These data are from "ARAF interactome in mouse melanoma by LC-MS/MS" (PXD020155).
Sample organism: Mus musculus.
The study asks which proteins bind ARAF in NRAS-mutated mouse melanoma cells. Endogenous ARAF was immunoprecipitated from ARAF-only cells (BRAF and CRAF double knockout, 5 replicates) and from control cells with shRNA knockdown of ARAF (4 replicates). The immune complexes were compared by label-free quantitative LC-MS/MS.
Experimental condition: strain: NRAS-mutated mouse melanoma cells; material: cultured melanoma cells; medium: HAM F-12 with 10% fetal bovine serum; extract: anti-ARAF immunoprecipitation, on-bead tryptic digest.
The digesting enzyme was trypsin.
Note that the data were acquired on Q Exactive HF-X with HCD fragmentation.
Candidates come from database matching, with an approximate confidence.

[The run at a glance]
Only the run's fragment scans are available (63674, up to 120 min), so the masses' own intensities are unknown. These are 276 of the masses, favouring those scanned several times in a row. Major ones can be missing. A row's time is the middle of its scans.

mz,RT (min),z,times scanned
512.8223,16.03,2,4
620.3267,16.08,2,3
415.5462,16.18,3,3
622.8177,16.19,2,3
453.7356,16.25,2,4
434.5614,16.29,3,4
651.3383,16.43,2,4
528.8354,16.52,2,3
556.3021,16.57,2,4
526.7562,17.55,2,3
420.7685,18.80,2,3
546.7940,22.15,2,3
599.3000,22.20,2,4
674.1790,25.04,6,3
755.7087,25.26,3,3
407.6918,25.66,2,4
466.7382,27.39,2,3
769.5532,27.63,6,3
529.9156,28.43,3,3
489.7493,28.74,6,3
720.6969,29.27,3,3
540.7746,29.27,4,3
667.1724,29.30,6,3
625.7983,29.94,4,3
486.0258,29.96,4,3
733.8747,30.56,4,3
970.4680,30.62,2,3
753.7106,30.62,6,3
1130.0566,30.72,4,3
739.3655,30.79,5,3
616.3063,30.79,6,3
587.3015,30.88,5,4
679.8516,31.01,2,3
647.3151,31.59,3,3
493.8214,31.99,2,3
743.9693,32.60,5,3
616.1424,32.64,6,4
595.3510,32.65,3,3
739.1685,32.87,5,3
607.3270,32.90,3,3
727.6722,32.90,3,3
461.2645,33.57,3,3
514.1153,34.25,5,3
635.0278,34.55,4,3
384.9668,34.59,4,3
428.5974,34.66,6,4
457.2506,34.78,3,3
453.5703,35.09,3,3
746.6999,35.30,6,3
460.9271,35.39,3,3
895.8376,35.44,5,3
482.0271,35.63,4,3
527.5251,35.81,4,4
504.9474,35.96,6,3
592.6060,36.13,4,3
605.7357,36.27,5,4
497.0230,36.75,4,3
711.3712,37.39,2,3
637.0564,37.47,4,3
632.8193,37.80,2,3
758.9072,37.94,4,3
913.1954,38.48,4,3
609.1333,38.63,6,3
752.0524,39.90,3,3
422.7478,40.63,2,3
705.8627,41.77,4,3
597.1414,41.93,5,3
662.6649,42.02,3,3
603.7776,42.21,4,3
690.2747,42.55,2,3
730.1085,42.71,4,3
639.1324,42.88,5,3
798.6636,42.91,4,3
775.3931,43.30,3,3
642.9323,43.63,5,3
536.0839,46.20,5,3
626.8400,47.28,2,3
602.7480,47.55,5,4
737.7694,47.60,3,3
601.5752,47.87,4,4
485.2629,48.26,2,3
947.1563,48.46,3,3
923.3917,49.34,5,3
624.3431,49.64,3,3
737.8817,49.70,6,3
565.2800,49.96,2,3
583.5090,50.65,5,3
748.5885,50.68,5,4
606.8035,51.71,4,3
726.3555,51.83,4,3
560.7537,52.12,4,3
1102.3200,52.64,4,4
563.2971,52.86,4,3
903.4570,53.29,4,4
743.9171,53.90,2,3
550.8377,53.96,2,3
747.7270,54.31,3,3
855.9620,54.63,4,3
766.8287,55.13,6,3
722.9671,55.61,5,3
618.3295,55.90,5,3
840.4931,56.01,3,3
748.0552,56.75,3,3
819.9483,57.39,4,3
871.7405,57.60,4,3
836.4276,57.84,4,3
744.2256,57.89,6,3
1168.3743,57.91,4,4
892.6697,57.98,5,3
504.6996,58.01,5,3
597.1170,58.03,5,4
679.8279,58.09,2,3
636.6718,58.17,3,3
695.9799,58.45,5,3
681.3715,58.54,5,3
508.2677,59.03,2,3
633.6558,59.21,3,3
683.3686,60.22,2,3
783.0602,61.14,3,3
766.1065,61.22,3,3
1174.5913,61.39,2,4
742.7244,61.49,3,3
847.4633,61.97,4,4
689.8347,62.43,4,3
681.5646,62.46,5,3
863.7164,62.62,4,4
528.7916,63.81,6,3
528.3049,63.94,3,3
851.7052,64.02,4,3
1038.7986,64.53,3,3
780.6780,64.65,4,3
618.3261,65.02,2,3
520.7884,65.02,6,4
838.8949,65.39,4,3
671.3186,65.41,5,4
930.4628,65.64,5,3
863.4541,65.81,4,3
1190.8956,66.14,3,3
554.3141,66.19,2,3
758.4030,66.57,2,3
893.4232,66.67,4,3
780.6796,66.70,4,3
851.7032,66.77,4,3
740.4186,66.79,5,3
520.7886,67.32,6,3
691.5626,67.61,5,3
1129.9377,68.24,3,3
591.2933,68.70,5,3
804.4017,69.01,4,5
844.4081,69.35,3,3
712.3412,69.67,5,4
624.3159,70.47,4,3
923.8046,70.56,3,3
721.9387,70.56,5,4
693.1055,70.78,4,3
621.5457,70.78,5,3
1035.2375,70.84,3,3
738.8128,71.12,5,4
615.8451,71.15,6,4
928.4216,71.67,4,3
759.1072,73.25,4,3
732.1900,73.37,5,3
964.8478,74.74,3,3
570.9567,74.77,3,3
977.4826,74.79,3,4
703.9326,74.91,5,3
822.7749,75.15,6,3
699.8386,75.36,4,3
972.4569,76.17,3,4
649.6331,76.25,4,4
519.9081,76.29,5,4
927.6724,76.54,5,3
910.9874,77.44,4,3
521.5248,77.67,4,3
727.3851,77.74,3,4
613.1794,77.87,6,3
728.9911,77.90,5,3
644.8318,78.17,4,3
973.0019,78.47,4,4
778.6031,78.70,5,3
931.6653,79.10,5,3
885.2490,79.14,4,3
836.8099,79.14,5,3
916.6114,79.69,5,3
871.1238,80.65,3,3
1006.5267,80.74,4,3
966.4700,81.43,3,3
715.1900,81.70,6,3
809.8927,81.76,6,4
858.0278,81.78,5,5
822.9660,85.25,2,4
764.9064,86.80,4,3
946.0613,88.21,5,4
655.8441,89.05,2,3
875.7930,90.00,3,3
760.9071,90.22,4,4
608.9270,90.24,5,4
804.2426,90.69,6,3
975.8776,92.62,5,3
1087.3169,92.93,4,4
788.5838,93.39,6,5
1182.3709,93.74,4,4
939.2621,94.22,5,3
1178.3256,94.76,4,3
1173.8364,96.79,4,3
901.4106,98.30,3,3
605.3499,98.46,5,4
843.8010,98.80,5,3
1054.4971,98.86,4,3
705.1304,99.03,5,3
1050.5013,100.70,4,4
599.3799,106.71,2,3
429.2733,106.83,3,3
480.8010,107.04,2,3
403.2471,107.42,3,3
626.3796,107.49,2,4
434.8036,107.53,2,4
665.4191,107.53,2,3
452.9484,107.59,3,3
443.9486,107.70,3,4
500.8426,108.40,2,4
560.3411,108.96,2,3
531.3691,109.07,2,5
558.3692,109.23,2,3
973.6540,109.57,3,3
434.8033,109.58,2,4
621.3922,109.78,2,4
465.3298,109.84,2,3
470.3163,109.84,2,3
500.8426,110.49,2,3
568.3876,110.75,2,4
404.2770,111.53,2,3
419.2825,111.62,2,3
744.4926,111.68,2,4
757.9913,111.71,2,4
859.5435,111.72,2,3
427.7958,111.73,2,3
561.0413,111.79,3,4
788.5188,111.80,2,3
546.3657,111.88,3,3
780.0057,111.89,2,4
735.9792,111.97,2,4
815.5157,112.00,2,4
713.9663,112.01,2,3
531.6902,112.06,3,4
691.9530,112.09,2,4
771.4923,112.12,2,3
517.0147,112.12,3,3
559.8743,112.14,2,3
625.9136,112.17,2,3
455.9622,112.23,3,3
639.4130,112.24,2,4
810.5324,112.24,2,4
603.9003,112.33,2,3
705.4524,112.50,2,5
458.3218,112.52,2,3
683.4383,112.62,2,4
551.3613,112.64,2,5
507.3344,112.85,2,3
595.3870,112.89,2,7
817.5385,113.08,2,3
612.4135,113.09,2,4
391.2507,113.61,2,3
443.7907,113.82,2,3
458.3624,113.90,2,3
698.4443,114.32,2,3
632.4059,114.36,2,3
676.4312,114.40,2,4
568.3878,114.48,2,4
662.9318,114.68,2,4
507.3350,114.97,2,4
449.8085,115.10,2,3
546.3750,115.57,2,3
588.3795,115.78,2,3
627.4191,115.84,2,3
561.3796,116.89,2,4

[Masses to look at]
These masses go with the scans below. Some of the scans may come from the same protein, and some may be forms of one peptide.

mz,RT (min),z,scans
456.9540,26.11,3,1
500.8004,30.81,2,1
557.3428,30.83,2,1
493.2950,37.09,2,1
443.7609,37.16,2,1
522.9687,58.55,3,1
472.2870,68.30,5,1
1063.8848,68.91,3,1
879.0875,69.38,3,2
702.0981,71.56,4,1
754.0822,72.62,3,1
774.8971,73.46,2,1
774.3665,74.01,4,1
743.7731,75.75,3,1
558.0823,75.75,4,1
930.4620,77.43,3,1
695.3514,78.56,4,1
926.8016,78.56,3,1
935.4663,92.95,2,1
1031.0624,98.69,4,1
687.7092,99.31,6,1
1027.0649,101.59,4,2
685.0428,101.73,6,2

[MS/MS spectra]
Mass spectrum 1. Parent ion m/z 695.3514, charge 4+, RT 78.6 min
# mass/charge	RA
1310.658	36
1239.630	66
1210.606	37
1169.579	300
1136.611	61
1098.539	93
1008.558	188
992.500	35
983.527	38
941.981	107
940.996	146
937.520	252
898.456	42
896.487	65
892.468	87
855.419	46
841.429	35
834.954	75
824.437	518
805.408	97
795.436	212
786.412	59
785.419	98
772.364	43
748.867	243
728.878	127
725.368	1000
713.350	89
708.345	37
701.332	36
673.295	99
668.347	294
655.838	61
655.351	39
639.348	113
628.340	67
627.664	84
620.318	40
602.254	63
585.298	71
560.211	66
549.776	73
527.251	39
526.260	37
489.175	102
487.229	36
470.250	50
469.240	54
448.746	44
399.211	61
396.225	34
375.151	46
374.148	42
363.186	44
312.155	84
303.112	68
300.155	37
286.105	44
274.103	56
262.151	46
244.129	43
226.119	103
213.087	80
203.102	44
Possible peptides: {"KDPQGLGVTSDAIADACQALVGPTAHSR": 0.99}
Peak annotations: 213.087 [internal DP], 226.119 [b2-H2O], 244.129 [b2], 262.151 [y2], 274.103 [internal SDA], 300.155 [internal DAI], 303.112 [internal ACQ], 363.186 [y7++], 374.148 [internal ACQA], 375.151 [internal TSDA], 396.225 [internal PQGL], 399.211 [y3], 448.746 [b9++], 469.240 [b4], 470.250 [y4], 526.260 [b5], 549.776 [b11++], 585.298 [b12++], 620.318 [y12++], 639.348 [b6], 655.838 [y13++], 668.347 [y6], 708.345 [y7-NH3], 713.350 [y14++], 725.368 [y7], 748.867 [y15++], 795.436 [b8], 805.408 [y16++], 824.437 [y8], 896.487 [b9], 937.520 [y9], 983.527 [b10], 1008.558 [y10], 1098.539 [b11], 1136.611 [y11], 1169.579 [b12], 1210.606 [y25-H2O++], 1239.630 [y12], 1310.658 [y13]

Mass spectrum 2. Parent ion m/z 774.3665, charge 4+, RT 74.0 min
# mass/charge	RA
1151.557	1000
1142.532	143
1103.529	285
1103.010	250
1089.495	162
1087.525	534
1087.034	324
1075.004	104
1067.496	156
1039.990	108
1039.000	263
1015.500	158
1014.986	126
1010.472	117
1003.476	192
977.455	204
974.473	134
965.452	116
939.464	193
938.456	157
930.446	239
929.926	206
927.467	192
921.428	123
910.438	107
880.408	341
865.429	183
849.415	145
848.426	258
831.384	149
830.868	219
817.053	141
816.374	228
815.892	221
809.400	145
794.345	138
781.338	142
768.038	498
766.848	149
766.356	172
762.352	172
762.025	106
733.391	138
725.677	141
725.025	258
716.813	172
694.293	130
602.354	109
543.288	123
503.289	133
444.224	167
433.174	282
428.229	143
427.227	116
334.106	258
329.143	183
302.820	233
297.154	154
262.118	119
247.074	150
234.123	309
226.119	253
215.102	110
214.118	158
Possible peptides: {"VSMDVNFPGAAFVVVSC[Glutathione]KESQSGFRK": 0.35}
Peak annotations: 226.119 [internal PGA], 297.154 [internal PGAA], 329.143 [internal DVN], 334.106 [internal SMD], 433.174 [b4], 444.224 [internal PGAAF], 543.288 [internal PGAAFV], 768.038 [y19+++], 781.338 [y11++], 817.053 [y20+++], 830.868 [y12++], 880.408 [y13++], 921.428 [y8-NH3], 929.926 [y14++], 938.456 [y8], 1003.476 [y15++], 1039.000 [y16++], 1089.495 [b11], 1103.010 [y18++], 1142.532 [y19-H2O++], 1151.557 [y19++]

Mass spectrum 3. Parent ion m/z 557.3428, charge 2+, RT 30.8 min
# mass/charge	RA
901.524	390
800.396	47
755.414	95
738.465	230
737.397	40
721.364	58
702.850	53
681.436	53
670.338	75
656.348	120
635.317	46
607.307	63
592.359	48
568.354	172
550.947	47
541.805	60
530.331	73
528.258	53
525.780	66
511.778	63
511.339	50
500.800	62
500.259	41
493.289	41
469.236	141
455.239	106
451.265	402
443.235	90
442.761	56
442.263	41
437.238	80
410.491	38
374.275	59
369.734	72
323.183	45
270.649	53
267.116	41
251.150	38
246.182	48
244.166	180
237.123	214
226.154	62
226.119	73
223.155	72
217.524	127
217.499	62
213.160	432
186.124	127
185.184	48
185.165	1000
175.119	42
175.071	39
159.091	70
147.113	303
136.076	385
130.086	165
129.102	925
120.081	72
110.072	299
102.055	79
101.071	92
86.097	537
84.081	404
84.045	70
Possible peptides: {"LVYGLGHKVK": 0.99}
Peak annotations: 84.081 [immonium K-NH3], 86.097 [immonium L/I], 110.072 [immonium H], 129.102 [y1-H2O], 130.086 [y1-NH3], 136.076 [immonium Y], 147.113 [y1], 185.165 [a2], 213.160 [b2], 246.182 [y2], 323.183 [internal GHK], 369.734 [y7++], 374.275 [y3], 451.265 [y8++], 500.800 [y9++], 511.339 [y4], 568.354 [y5], 681.436 [y6], 738.465 [y7], 901.524 [y8]

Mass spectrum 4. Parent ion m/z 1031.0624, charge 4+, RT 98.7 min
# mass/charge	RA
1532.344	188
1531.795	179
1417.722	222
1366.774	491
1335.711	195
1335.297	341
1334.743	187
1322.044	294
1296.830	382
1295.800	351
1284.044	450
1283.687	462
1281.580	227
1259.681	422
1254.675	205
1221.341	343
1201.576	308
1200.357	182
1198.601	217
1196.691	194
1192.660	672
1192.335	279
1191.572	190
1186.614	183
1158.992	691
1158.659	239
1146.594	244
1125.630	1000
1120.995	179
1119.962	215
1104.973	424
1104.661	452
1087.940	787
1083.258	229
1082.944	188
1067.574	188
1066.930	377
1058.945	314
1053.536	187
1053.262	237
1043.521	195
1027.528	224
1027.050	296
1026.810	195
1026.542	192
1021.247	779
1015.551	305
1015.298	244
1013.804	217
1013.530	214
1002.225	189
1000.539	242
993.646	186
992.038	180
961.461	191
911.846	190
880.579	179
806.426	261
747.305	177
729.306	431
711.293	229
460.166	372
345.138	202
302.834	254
Possible peptides: {"ASDADSTVLSIGGSKPEDM[Oxidation]LWFHRALTLLIILRHLTK": 0.90}
Peak annotations: 345.138 [b4], 460.166 [b5], 729.306 [b8-H2O], 747.305 [b8], 880.579 [y7], 993.646 [y8], 1002.225 [y25+++], 1021.247 [y26+++], 1026.542 [parent-H2O++++], 1026.810 [parent-NH3++++], 1043.521 [b29+++], 1058.945 [y27+++], 1087.940 [y28+++], 1125.630 [y29+++], 1158.659 [y30+++], 1158.992 [y30+++ iso1], 1192.335 [y31+++], 1192.660 [y31+++ iso1], 1221.341 [y32+++], 1259.681 [y33+++], 1366.774 [y22++]

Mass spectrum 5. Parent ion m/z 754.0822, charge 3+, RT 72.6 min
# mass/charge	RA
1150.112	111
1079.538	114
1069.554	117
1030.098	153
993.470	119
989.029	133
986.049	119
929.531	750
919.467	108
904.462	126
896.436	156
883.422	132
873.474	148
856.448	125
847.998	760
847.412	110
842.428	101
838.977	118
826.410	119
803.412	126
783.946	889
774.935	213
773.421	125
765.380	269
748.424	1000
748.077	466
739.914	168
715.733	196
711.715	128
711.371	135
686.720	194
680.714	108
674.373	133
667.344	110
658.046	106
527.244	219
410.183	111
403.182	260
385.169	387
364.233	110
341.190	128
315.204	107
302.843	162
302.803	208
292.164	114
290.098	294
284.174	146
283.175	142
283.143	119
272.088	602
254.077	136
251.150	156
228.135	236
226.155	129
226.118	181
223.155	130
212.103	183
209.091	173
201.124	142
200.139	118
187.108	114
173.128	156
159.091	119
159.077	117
Possible peptides: {"DSSLYKAPWARVLVYGLGHK": 0.90}
Peak annotations: 159.091 [immonium W], 173.128 [internal SL-CO], 200.139 [internal KA], 201.124 [internal SL], 228.135 [internal GLG], 272.088 [b3-H2O], 284.174 [y2], 290.098 [b3], 292.164 [internal YK], 341.190 [y3], 385.169 [b4-H2O], 403.182 [b4], 674.373 [y6], 715.733 [y19+++], 739.914 [y13-NH3++], 748.077 [parent-H2O+++], 748.424 [y13++], 765.380 [b7], 773.421 [y7], 783.946 [y14++], 847.998 [y15++], 929.531 [y16++], 989.029 [b18++]

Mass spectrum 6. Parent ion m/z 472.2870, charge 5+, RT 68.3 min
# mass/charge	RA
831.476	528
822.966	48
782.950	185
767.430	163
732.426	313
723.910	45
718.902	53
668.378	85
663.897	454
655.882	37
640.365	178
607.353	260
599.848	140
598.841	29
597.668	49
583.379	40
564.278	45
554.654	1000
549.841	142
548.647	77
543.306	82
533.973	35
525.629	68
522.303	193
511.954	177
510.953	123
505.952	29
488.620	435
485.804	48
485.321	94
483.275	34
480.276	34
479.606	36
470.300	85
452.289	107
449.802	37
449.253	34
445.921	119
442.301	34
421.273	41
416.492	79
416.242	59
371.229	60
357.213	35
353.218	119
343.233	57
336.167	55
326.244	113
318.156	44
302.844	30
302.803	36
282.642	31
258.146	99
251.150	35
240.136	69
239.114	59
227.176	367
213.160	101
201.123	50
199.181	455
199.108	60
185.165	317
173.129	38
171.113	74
Possible peptides: {"LLVISGIPTHLDEAVVRGAIRK": 0.99}
Peak annotations: 171.113 [internal GI], 173.129 [internal IS-CO], 185.165 [internal LV-CO], 199.108 [internal PT], 199.181 [a2], 201.123 [internal IS], 213.160 [internal LV], 227.176 [b2], 239.114 [internal TH], 240.136 [internal ISG-H2O], 251.150 [internal HL], 258.146 [internal ISG], 318.156 [internal PTH-H2O], 326.244 [b3], 336.167 [internal PTH], 357.213 [internal VISG], 371.229 [internal ISGI], 449.253 [internal IPTH], 449.802 [y8++], 485.321 [y9++], 488.620 [y13+++], 522.303 [y14+++], 549.841 [y10++], 554.654 [y15+++], 564.278 [internal PTHLD], 583.379 [b6], 598.841 [y11-NH3++], 607.353 [y11++], 640.365 [y18+++], 663.897 [y12++], 723.910 [y13-NH3++], 732.426 [y13++], 782.950 [y14++], 822.966 [y15-NH3++], 831.476 [y15++]

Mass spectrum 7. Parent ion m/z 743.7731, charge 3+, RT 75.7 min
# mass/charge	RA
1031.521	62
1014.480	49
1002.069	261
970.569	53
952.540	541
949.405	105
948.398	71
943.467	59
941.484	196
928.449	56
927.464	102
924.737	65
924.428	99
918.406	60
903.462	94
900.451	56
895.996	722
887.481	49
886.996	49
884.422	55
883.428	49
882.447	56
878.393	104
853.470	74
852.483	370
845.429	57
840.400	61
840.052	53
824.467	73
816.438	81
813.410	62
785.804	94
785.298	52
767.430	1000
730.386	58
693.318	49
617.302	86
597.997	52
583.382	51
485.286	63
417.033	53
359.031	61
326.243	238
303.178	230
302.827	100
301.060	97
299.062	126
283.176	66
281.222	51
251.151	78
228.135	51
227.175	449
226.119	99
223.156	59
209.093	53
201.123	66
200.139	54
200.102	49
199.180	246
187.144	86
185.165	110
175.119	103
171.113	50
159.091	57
Relative to scan 6, this peptide measures about 128.10 Da lighter. The peaks in common include that scan's b2, b3 and b6. Shifted by that mass, divided by the ion's charge: that scan's y15++ to 767.430 (y14++ here).
Possible peptides: {"LLVISGIPTHLDEAVVRGAIR": 0.90}
Peak annotations: 171.113 [internal GI], 175.119 [y1], 199.180 [a2], 201.123 [internal IS], 223.156 [internal HL-CO], 227.175 [b2], 251.151 [internal HL], 326.243 [b3], 583.382 [b6], 693.318 [internal PTHLDE], 767.430 [y14++], 852.483 [y16++], 886.996 [y17-H2O++], 887.481 [y17-NH3++], 895.996 [y17++], 952.540 [y18++], 970.569 [y9], 1002.069 [y19++]

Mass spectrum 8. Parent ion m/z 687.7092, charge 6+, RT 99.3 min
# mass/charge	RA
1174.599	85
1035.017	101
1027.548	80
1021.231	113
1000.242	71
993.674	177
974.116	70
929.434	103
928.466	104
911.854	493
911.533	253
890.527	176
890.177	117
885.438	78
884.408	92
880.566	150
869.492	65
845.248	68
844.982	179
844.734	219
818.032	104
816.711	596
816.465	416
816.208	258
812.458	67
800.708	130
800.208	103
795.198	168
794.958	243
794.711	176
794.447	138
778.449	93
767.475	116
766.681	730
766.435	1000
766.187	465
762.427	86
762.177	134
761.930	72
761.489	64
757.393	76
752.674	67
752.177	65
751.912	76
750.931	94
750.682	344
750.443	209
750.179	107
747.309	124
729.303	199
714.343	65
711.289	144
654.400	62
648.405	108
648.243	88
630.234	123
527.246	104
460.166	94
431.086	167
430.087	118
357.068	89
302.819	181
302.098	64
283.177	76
The same neutral mass as scan 4, at another charge. Recurring here: scan 4's b5, b8, y7 and y26+++.
Possible peptides: {"ASDADSTVLSIGGSKPEDM[Oxidation]LWFHRALTLLIILRHLTK": 0.90}
Peak annotations: 460.166 [b5], 630.234 [b7-H2O], 648.243 [b7], 654.400 [y5], 729.303 [b8-H2O], 747.309 [b8], 767.475 [y6], 880.566 [y7], 1021.231 [y26+++]

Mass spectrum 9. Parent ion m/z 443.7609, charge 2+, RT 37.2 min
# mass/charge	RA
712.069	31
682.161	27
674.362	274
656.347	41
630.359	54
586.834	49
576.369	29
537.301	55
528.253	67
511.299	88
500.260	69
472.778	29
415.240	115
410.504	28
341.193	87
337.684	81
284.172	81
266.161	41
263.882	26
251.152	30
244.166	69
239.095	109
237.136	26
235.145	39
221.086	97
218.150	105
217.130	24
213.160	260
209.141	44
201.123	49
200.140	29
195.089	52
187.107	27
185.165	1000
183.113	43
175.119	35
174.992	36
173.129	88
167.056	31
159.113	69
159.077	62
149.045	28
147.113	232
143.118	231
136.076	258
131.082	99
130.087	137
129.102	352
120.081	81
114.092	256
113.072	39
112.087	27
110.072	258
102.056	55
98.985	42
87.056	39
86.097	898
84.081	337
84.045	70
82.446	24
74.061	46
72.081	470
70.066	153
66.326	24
Relative to scan 3, the neutral mass is about 227.16 Da lighter. Shared peaks include scan 3's b2 and y1. Shifted by that mass, divided by the ion's charge: that scan's y4 to 284.172 (y2 here), y5 to 341.193 (y3 here), y7 to 511.299 (y5 here), y8 to 674.362 (y6 here), y8++ to 337.684 (y6++ here).
Possible peptides: {"LVYGLGHK": 0.98}
Peak annotations: 72.081 [immonium V], 84.081 [immonium K-NH3], 86.097 [immonium L/I], 110.072 [immonium H], 129.102 [y1-H2O], 130.087 [y1-NH3], 136.076 [immonium Y], 147.113 [y1], 185.165 [a2], 195.089 [internal GH], 213.160 [b2], 266.161 [y2-H2O], 284.172 [y2], 337.684 [y6++], 341.193 [y3], 511.299 [y5], 674.362 [y6]

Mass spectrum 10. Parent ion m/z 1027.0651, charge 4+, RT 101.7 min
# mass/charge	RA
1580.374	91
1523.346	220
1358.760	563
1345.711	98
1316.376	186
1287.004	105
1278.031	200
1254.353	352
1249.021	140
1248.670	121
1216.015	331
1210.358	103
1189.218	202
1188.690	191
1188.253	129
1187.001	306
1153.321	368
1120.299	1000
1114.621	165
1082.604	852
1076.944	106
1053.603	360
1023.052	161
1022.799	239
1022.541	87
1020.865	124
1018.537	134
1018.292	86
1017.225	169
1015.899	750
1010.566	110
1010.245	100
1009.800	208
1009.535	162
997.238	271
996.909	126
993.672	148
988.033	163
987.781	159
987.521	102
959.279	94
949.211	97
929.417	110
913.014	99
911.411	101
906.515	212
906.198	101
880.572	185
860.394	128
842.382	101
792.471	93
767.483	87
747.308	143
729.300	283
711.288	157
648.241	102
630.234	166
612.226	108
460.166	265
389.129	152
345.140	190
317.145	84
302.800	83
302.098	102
Against scan 8, this peptide measures about 15.98 Da lighter. Shared peaks include scan 8's b5, b7, b8, y6 and y7. Moved by the same mass, divided by the ion's charge: that scan's y26+++ to 1015.899.
Possible peptides: {"ASDADSTVLSIGGSKPEDMLWFHRALTLLIILRHLTK": 0.90}
Peak annotations: 302.098 [internal DAD], 317.145 [a4], 345.140 [b4], 389.129 [internal SDAD], 460.166 [b5], 630.234 [b7-H2O], 648.241 [b7], 729.300 [b8-H2O], 747.308 [b8], 767.483 [y6], 792.471 [y19+++], 842.382 [b9-H2O], 860.394 [b9], 880.572 [y7], 929.417 [b10-H2O], 996.909 [y25+++], 997.238 [y25+++ iso1], 1015.899 [y26+++], 1022.541 [parent-H2O++++], 1022.799 [parent-NH3++++], 1023.052 [parent-NH3++++ iso1], 1053.603 [y27+++], 1082.604 [y28+++], 1120.299 [y29+++], 1153.321 [y30+++], 1187.001 [y31+++], 1216.015 [y32+++], 1254.353 [y33+++], 1278.031 [y34+++], 1316.376 [y35+++], 1358.760 [y22++], 1523.346 [y26++]

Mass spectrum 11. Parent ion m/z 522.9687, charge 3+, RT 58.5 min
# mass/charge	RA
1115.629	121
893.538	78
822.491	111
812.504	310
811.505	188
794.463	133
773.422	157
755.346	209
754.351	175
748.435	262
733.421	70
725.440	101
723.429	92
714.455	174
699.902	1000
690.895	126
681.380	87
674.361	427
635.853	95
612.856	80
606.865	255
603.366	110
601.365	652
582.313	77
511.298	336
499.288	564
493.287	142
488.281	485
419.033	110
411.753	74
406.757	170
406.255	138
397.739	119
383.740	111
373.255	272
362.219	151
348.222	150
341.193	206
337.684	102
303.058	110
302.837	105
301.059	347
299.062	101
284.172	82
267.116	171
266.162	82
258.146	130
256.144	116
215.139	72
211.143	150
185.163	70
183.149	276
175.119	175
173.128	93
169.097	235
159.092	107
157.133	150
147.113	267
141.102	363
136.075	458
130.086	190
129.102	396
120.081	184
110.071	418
Relative to scan 9, the neutral mass is about 680.38 Da heavier. Shared peaks include that scan's y1, y2, y3, y5, y6 and y6++. Shifted by that mass: scan 9's b2 to 893.538 (b8 here).
Possible peptides: {"APWARVLVYGLGHK": 0.99}
Peak annotations: 110.071 [immonium H], 129.102 [y1-H2O], 130.086 [y1-NH3], 136.075 [immonium Y], 141.102 [a2], 147.113 [y1], 159.092 [immonium W], 169.097 [b2], 266.162 [y2-H2O], 284.172 [y2], 337.684 [y6++], 341.193 [y3], 397.739 [b7++], 493.287 [y9++], 499.288 [y13+++], 511.298 [y5], 582.313 [b5], 606.865 [y11++], 674.361 [y6], 681.380 [b6], 699.902 [y12++], 723.429 [internal PWARVL], 748.435 [y13++], 773.422 [y7], 794.463 [b7], 893.538 [b8]

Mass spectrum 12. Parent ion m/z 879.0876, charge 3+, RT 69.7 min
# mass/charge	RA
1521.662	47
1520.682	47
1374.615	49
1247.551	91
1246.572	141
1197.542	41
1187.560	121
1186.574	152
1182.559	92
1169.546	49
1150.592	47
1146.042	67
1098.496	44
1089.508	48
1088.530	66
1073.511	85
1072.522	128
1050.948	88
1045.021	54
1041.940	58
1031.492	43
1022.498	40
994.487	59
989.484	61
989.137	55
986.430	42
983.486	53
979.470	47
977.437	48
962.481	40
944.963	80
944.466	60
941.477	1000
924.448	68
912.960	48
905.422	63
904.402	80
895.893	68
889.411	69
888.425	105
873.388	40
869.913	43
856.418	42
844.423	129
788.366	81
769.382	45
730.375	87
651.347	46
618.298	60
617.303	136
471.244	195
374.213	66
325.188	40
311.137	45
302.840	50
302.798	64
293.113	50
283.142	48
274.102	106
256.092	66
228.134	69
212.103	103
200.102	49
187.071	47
Possible peptides: {"ASDADSTVLSIGGSKPEDM[Oxidation]LWFHR": 0.90}
Peak annotations: 256.092 [b3-H2O], 274.102 [b3], 788.366 [y13++], 856.418 [y15-CH4SO++], 873.388 [parent-NH3+++], 888.425 [y15++], 905.422 [y6], 912.960 [y16-CH4SO++], 944.963 [y16++], 994.487 [y17++], 1045.021 [y18++], 1088.530 [y19++], 1146.042 [y20++], 1182.559 [y9-CH4SO], 1246.572 [y9]

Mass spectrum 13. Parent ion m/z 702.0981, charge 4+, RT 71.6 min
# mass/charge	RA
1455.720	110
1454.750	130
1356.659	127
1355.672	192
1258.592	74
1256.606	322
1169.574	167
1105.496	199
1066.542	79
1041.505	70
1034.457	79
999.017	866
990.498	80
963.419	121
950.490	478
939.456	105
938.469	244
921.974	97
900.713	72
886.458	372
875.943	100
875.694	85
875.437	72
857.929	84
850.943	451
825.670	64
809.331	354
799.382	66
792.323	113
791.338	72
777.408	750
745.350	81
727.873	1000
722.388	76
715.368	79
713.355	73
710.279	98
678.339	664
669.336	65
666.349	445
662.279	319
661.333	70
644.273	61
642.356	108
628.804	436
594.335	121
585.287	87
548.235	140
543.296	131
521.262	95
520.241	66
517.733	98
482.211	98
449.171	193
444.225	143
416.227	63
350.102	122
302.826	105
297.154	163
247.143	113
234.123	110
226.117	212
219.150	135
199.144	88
Possible peptides: {"VSM[Oxidation]DVNFPGAAFVVVSCKESQSGFRK": 0.99}
Peak annotations: 199.144 [internal VV], 219.150 [internal FV-CO], 226.117 [internal PGA], 247.143 [internal FV], 297.154 [internal PGAA], 350.102 [internal SM[Oxidation]D], 444.225 [internal PGAAF], 449.171 [b4], 520.241 [a5], 543.296 [internal PGAAFV], 548.235 [b5], 585.287 [y10++], 594.335 [y5], 628.804 [y11++], 644.273 [b6-H2O], 662.279 [b6], 666.349 [y19+++], 669.336 [y12-H2O++], 678.339 [y12++], 715.368 [y20+++], 722.388 [y6], 727.873 [y13++], 745.350 [b7-CH4SO], 777.408 [y14++], 791.338 [b7-H2O], 792.323 [b7-NH3], 850.943 [y15++], 886.458 [y16++], 921.974 [y17++], 938.469 [y8], 950.490 [y18++], 963.419 [b9], 990.498 [y19-NH3++], 999.017 [y19++], 1034.457 [b10], 1041.505 [b11-CH4SO], 1105.496 [b11], 1169.574 [y10], 1256.606 [y11], 1355.672 [y12], 1454.750 [y13]

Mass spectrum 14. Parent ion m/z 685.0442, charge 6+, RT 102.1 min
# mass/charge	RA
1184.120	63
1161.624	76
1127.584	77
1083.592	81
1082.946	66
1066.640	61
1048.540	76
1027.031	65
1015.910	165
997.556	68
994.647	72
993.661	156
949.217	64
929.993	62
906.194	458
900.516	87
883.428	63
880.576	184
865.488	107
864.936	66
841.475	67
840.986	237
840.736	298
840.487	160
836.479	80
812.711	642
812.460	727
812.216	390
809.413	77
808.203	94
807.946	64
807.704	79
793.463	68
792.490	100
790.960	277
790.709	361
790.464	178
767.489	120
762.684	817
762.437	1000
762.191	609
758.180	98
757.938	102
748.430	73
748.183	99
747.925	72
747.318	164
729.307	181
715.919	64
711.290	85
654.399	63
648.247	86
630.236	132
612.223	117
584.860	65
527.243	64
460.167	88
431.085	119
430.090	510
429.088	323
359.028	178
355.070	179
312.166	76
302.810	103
The same neutral mass as scan 10, in a different charge state and at about the same time. Shared peaks include scan 10's b5, b7, b8, y6, y7 and y26+++.
Possible peptides: {"ASDADSTVLSIGGSKPEDMLWFHRALTLLIILRHLTK": 0.90}
Peak annotations: 460.167 [b5], 630.236 [b7-H2O], 648.247 [b7], 654.399 [y5], 729.307 [b8-H2O], 747.318 [b8], 767.489 [y6], 792.490 [y19+++], 880.576 [y7], 906.194 [y22+++], 993.661 [y8], 1015.910 [y26+++]

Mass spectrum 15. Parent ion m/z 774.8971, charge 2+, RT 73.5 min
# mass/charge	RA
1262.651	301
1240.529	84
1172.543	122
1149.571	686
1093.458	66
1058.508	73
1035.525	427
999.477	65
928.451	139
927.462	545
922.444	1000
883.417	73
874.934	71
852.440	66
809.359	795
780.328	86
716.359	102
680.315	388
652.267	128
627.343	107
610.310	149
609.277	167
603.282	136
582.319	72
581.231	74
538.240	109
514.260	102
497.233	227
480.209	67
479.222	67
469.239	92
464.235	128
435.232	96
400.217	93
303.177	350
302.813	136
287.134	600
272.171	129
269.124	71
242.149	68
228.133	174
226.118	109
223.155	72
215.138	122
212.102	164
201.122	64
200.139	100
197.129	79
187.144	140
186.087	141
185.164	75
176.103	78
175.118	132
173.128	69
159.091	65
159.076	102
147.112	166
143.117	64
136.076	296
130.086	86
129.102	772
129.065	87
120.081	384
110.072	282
Possible peptides: {"TGQLNLIEAACYPR": 0.99}
Peak annotations: 136.076 [immonium Y], 159.076 [b2], 175.118 [y1], 186.087 [internal GQ], 200.139 [internal LN-CO], 228.133 [internal LN], 242.149 [internal QL], 269.124 [b3-H2O], 272.171 [y2], 287.134 [b3], 400.217 [b4], 435.232 [y3], 497.233 [b5-NH3], 514.260 [b5], 538.240 [y4], 609.277 [y5], 610.310 [b6-NH3], 627.343 [b6], 680.315 [y6], 809.359 [y7], 852.440 [b8-NH3], 922.444 [y8], 1035.525 [y9], 1149.571 [y10], 1262.651 [y11]

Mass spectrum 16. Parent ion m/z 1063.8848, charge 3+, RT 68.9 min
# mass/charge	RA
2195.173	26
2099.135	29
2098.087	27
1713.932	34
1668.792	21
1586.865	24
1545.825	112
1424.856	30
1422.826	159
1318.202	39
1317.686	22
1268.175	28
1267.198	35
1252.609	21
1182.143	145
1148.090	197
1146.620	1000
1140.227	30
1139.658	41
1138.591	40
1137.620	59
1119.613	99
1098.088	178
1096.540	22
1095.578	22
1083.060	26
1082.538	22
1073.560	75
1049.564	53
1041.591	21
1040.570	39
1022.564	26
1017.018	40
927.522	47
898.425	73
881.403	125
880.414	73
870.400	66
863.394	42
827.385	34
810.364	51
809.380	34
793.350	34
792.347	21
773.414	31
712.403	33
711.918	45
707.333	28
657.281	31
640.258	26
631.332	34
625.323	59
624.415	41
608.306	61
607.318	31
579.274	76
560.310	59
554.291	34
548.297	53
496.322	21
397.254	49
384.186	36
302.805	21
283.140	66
Possible peptides: {"DASPANTGLAPPPTADQYPSVVLSTDKVHIK": 0.90}
Peak annotations: 283.140 [internal PAN], 384.186 [internal PANT], 397.254 [y3], 496.322 [y4], 554.291 [internal PANTGL], 579.274 [internal PPPTAD], 624.415 [y5], 640.258 [b7-NH3], 657.281 [b7], 711.918 [y13++], 809.380 [b9-H2O], 810.364 [b9-NH3], 827.385 [b9], 880.414 [b10-H2O], 881.403 [b10-NH3], 898.425 [b10], 927.522 [y8], 1040.570 [y19-H2O++], 1049.564 [y19++], 1098.088 [y20++], 1137.620 [y21-H2O++], 1139.658 [y10], 1146.620 [y21++], 1182.143 [y22++], 1267.198 [y24++], 1317.686 [y25++], 1422.826 [y13], 1713.932 [y15], 2098.087 [y19], 2195.173 [y20]

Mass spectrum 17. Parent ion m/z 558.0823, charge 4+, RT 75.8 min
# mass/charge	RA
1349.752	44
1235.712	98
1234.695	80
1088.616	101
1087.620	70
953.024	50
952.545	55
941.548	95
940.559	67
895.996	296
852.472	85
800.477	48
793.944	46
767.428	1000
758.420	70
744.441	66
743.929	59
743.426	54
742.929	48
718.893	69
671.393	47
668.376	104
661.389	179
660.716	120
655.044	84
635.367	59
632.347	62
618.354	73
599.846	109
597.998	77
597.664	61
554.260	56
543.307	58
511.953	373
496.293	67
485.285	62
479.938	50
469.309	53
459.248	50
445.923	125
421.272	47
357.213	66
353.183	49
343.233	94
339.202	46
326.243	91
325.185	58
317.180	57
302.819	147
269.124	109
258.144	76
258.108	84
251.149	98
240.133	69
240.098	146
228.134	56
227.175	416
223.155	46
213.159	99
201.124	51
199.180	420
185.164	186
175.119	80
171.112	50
The same neutral mass as scan 7, in a different charge state and at about the same time. Shared peaks include scan 7's b2, b3, y1, y14++, y16++, y17++ and y18++.
Possible peptides: {"LLVISGIPTHLDEAVVRGAIR": 0.99}
Peak annotations: 171.112 [internal GI], 175.119 [y1], 185.164 [internal LV-CO], 199.180 [a2], 201.124 [internal IS], 213.159 [internal LV], 223.155 [internal HL-CO], 227.175 [b2], 240.133 [internal ISG-H2O], 251.149 [internal HL], 258.144 [internal ISG], 326.243 [b3], 357.213 [internal VISG], 421.272 [y8++], 445.923 [y12+++], 511.953 [y14+++], 543.307 [y10++], 597.664 [y17+++], 597.998 [y17+++ iso1], 599.846 [y11++], 635.367 [y18+++], 668.376 [y12++], 718.893 [y13++], 758.420 [y14-H2O++], 767.428 [y14++], 852.472 [y16++], 895.996 [y17++], 952.545 [y18++]

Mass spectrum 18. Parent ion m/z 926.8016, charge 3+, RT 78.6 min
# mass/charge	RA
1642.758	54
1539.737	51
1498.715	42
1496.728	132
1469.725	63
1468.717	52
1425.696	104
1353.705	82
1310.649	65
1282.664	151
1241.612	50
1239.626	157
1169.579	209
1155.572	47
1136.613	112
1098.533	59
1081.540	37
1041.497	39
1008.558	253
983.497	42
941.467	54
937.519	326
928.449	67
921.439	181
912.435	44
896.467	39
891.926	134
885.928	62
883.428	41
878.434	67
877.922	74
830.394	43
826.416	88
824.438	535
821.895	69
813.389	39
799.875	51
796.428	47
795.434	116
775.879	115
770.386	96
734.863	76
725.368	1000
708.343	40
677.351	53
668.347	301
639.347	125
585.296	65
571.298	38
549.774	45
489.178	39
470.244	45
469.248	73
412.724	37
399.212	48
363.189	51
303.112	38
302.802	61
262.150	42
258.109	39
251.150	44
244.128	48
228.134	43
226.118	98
Same neutral mass as scan 1, in a different charge state and at about the same time. Recurring here: that scan's y7, y7++, y8, y9, y10, y11, y12 and y13.
Possible peptides: {"KDPQGLGVTSDAIADACQALVGPTAHSR": 0.99}
Peak annotations: 226.118 [b2-H2O], 228.134 [internal GLG], 244.128 [b2], 258.109 [internal ADA], 262.150 [y2], 303.112 [internal ACQ], 363.189 [y7++], 399.212 [y3], 412.724 [y8++], 469.248 [b4], 470.244 [y4], 549.774 [b11++], 571.298 [y5], 585.296 [b12++], 639.347 [b6], 668.347 [y6], 677.351 [b14++], 708.343 [y7-NH3], 725.368 [y7], 734.863 [b15++], 770.386 [b16++], 795.434 [b8], 813.389 [b17-NH3++], 821.895 [b17++], 824.438 [y8], 885.928 [b18++], 896.467 [b9], 912.435 [b19-H2O++], 921.439 [b19++], 937.519 [y9], 983.497 [b10], 1008.558 [y10], 1098.533 [b11], 1136.613 [y11], 1155.572 [y24++], 1169.579 [b12], 1239.626 [y12], 1282.664 [b13], 1310.649 [y13], 1353.705 [b14], 1425.696 [y14], 1468.717 [b15], 1469.725 [b15 iso1], 1496.728 [y15], 1539.737 [b16], 1642.758 [b17]

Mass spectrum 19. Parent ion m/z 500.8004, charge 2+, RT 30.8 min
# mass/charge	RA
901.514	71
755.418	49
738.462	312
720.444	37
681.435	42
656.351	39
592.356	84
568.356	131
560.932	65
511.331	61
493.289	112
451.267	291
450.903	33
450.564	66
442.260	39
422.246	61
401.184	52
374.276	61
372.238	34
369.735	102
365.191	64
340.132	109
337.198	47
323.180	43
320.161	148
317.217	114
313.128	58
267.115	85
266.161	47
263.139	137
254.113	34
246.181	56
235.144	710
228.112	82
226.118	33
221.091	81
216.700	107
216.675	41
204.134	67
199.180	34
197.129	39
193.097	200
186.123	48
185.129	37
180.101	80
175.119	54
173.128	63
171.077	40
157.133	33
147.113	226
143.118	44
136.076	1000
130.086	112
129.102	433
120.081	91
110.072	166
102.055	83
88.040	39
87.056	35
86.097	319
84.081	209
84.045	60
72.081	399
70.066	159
Compared with scan 3, this peptide measures about 113.08 Da lighter. Recurring here: scan 3's y2, y3, y4, y5, y6, y7, y7++ and y8++.
Possible peptides: {"VYGLGHKVK": 0.99}
Peak annotations: 72.081 [immonium V], 84.081 [immonium K-NH3], 86.097 [immonium L/I], 110.072 [immonium H], 129.102 [y1-H2O], 130.086 [y1-NH3], 136.076 [immonium Y], 147.113 [y1], 193.097 [internal YG-CO], 221.091 [internal YG], 235.144 [a2], 246.181 [y2], 263.139 [b2], 266.161 [internal HK], 320.161 [b3], 323.180 [internal GHK], 365.191 [internal GLGH], 369.735 [y7++], 374.276 [y3], 451.267 [y8++], 511.331 [y4], 568.356 [y5], 681.435 [y6], 738.462 [y7], 755.418 [b7]

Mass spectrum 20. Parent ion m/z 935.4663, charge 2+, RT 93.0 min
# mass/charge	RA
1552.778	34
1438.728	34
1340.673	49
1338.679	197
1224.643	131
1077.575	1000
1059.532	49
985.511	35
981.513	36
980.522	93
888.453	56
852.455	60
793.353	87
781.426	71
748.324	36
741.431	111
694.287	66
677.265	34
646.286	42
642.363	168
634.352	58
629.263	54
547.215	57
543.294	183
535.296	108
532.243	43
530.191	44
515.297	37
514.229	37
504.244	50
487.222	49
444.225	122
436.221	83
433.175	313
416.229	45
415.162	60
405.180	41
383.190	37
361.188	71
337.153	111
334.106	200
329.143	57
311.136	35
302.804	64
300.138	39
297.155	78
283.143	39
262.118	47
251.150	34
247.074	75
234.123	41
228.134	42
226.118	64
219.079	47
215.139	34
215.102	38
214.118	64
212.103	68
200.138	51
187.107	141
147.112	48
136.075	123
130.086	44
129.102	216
Possible peptides: {"VSMDVNFPGAAFVVVSCK": 0.99}
Peak annotations: 129.102 [y1-H2O], 130.086 [y1-NH3], 147.112 [y1], 187.107 [b2], 214.118 [internal VN], 215.102 [internal DV], 219.079 [internal SM], 226.118 [internal PGA], 234.123 [internal NF-CO], 247.074 [internal MD], 262.118 [internal NF], 297.155 [internal PGAA], 300.138 [b3-H2O], 329.143 [internal DVN], 334.106 [internal SMD], 337.153 [y3], 361.188 [internal VNF], 405.180 [a4], 415.162 [b4-H2O], 433.175 [b4], 436.221 [y4], 444.225 [internal PGAAF], 504.244 [a5], 514.229 [b5-H2O], 532.243 [b5], 543.294 [internal PGAAFV], 629.263 [b6-NH3], 634.352 [y6], 646.286 [b6], 781.426 [y7], 793.353 [b7], 852.455 [y8], 980.522 [y10], 1077.575 [y11], 1224.643 [y12], 1338.679 [y13], 1552.778 [y15]

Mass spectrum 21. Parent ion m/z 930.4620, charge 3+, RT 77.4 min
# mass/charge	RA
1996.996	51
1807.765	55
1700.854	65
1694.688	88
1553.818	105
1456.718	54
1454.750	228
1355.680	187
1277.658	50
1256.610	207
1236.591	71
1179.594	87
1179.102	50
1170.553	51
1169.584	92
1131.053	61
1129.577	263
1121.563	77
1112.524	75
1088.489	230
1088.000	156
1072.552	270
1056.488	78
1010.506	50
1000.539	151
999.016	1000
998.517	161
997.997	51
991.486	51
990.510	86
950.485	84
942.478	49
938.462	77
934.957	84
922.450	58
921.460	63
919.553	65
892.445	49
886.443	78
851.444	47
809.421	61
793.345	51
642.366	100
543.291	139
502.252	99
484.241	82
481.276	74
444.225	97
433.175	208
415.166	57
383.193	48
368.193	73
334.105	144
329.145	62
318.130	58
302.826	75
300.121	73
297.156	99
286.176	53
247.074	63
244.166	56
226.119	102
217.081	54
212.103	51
Compared with scan 13, the neutral mass is about 16.00 Da lighter. The peaks in common include that scan's y8, y10, y11, y12, y13, y18++ and y19++. Shifted by that mass: that scan's b4 to 433.175.
Possible peptides: {"VSMDVNFPGAAFVVVSCKESQSGFRK": 0.99}
Peak annotations: 217.081 [internal ES], 226.119 [internal PGA], 247.074 [internal MD], 286.176 [internal VVS], 297.156 [internal PGAA], 329.145 [internal DVN], 334.105 [internal SMD], 415.166 [b4-H2O], 433.175 [b4], 444.225 [internal PGAAF], 543.291 [internal PGAAFV], 793.345 [b7], 809.421 [y7], 921.460 [y8-NH3], 938.462 [y8], 950.485 [y18++], 990.510 [y19-NH3++], 999.016 [y19++], 1072.552 [y20++], 1129.577 [y21++], 1169.584 [y10], 1170.553 [b23++], 1179.102 [y22++], 1179.594 [y22++ iso1], 1236.591 [b12], 1256.610 [y11], 1355.680 [y12], 1454.750 [y13], 1553.818 [y14], 1700.854 [y15], 1996.996 [y19]

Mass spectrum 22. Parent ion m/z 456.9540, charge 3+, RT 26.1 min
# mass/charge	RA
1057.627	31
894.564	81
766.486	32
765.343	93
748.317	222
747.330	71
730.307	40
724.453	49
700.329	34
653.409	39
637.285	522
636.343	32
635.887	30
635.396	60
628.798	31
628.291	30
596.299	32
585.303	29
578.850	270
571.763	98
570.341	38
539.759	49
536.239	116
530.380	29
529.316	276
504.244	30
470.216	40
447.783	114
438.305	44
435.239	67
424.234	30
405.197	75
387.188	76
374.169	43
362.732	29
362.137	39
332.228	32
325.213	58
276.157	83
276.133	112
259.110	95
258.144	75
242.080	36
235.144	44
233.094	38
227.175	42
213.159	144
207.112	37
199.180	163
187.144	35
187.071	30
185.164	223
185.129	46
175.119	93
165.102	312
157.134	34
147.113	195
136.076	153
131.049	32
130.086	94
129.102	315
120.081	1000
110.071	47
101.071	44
Possible peptides: {"VLVYGLGHKVKR": 0.99}
Peak annotations: 110.071 [immonium H], 136.076 [immonium Y], 175.119 [y1], 185.164 [a2], 213.159 [b2], 362.732 [y6++], 447.783 [y8++], 529.316 [y9++], 530.380 [y4], 570.341 [y10-NH3++], 578.850 [y10++], 635.396 [y11++], 724.453 [y6], 894.564 [y8], 1057.627 [y9]

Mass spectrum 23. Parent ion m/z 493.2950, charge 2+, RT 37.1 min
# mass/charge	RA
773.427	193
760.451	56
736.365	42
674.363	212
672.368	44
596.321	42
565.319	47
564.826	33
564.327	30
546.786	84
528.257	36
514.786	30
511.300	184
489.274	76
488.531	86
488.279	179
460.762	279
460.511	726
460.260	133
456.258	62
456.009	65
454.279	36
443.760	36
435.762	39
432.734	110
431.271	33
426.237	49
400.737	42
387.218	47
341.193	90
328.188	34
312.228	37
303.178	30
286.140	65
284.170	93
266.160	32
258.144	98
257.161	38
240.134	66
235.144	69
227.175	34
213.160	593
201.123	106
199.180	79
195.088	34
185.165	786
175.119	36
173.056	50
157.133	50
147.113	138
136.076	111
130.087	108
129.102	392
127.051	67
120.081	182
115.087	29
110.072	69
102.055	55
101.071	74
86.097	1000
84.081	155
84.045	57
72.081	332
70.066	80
Compared with scan 9, this peptide measures about 99.07 Da heavier. Shared peaks include that scan's y1, y2, y3, y5 and y6. Moved by the same mass, divided by the ion's charge: that scan's b2 to 312.228 (b3 here), y6++ to 387.218 (y7++ here).
Possible peptides: {"VLVYGLGHK": 0.99}
Peak annotations: 72.081 [immonium V], 84.081 [immonium K-NH3], 86.097 [immonium L/I], 110.072 [immonium H], 129.102 [y1-H2O], 130.087 [y1-NH3], 136.076 [immonium Y], 147.113 [y1], 185.165 [a2], 195.088 [internal GH], 213.160 [b2], 266.160 [y2-H2O], 284.170 [y2], 312.228 [b3], 341.193 [y3], 387.218 [y7++], 443.760 [y8++], 454.279 [y4], 511.300 [y5], 674.363 [y6], 773.427 [y7]

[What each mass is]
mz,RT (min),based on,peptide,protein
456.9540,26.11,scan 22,VLVYGLGHKVKR,Hectd4
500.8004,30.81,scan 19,VYGLGHKVK,Hectd4
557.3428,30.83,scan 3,LVYGLGHKVK,Hectd4
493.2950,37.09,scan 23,VLVYGLGHK,Hectd4
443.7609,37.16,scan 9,LVYGLGHK,Hectd4
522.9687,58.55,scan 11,APWARVLVYGLGHK,Hectd4
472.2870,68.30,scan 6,LLVISGIPTHLDEAVVRGAIRK,Hectd4
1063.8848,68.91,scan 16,DASPANTGLAPPPTADQYPSVVLSTDKVHIK,Hectd4
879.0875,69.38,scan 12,ASDADSTVLSIGGSKPEDM[Oxidation]LWFHR,Hectd4
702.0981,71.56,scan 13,VSM[Oxidation]DVNFPGAAFVVVSCKESQSGFRK,Hectd4
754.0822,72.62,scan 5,DSSLYKAPWARVLVYGLGHK,Hectd4
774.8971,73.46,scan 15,TGQLNLIEAACYPR,Hectd4
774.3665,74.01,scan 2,VSMDVNFPGAAFVVVSC[Glutathione]KESQSGFRK (only a guess),"Hectd4, if the peptide is right"
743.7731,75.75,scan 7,LLVISGIPTHLDEAVVRGAIR,Hectd4
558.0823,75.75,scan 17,LLVISGIPTHLDEAVVRGAIR,Hectd4
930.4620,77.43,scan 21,VSMDVNFPGAAFVVVSCKESQSGFRK,Hectd4
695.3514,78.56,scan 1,KDPQGLGVTSDAIADACQALVGPTAHSR,Hectd4
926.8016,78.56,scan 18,KDPQGLGVTSDAIADACQALVGPTAHSR,Hectd4
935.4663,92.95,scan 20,VSMDVNFPGAAFVVVSCK,Hectd4
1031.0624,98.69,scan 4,ASDADSTVLSIGGSKPEDM[Oxidation]LWFHRALTLLIILRHLTK,Hectd4
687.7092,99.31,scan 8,ASDADSTVLSIGGSKPEDM[Oxidation]LWFHRALTLLIILRHLTK,Hectd4
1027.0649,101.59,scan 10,ASDADSTVLSIGGSKPEDMLWFHRALTLLIILRHLTK,Hectd4
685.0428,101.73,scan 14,ASDADSTVLSIGGSKPEDMLWFHRALTLLIILRHLTK,Hectd4

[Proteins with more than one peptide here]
- Scans 1, 3, 4, 5, 6, 7, 8, 9, 10, 11, 12, 13, 14, 15, 16, 17, 18, 19, 20, 21, 22 and 23: 16 peptides of HECT domain E3 ubiquitin protein ligase 4 (Hectd4, E9Q2E4). These scans cover residues 3004-3097 and 3334-3420 of its 4418 residues. Scan 2 may belong here too.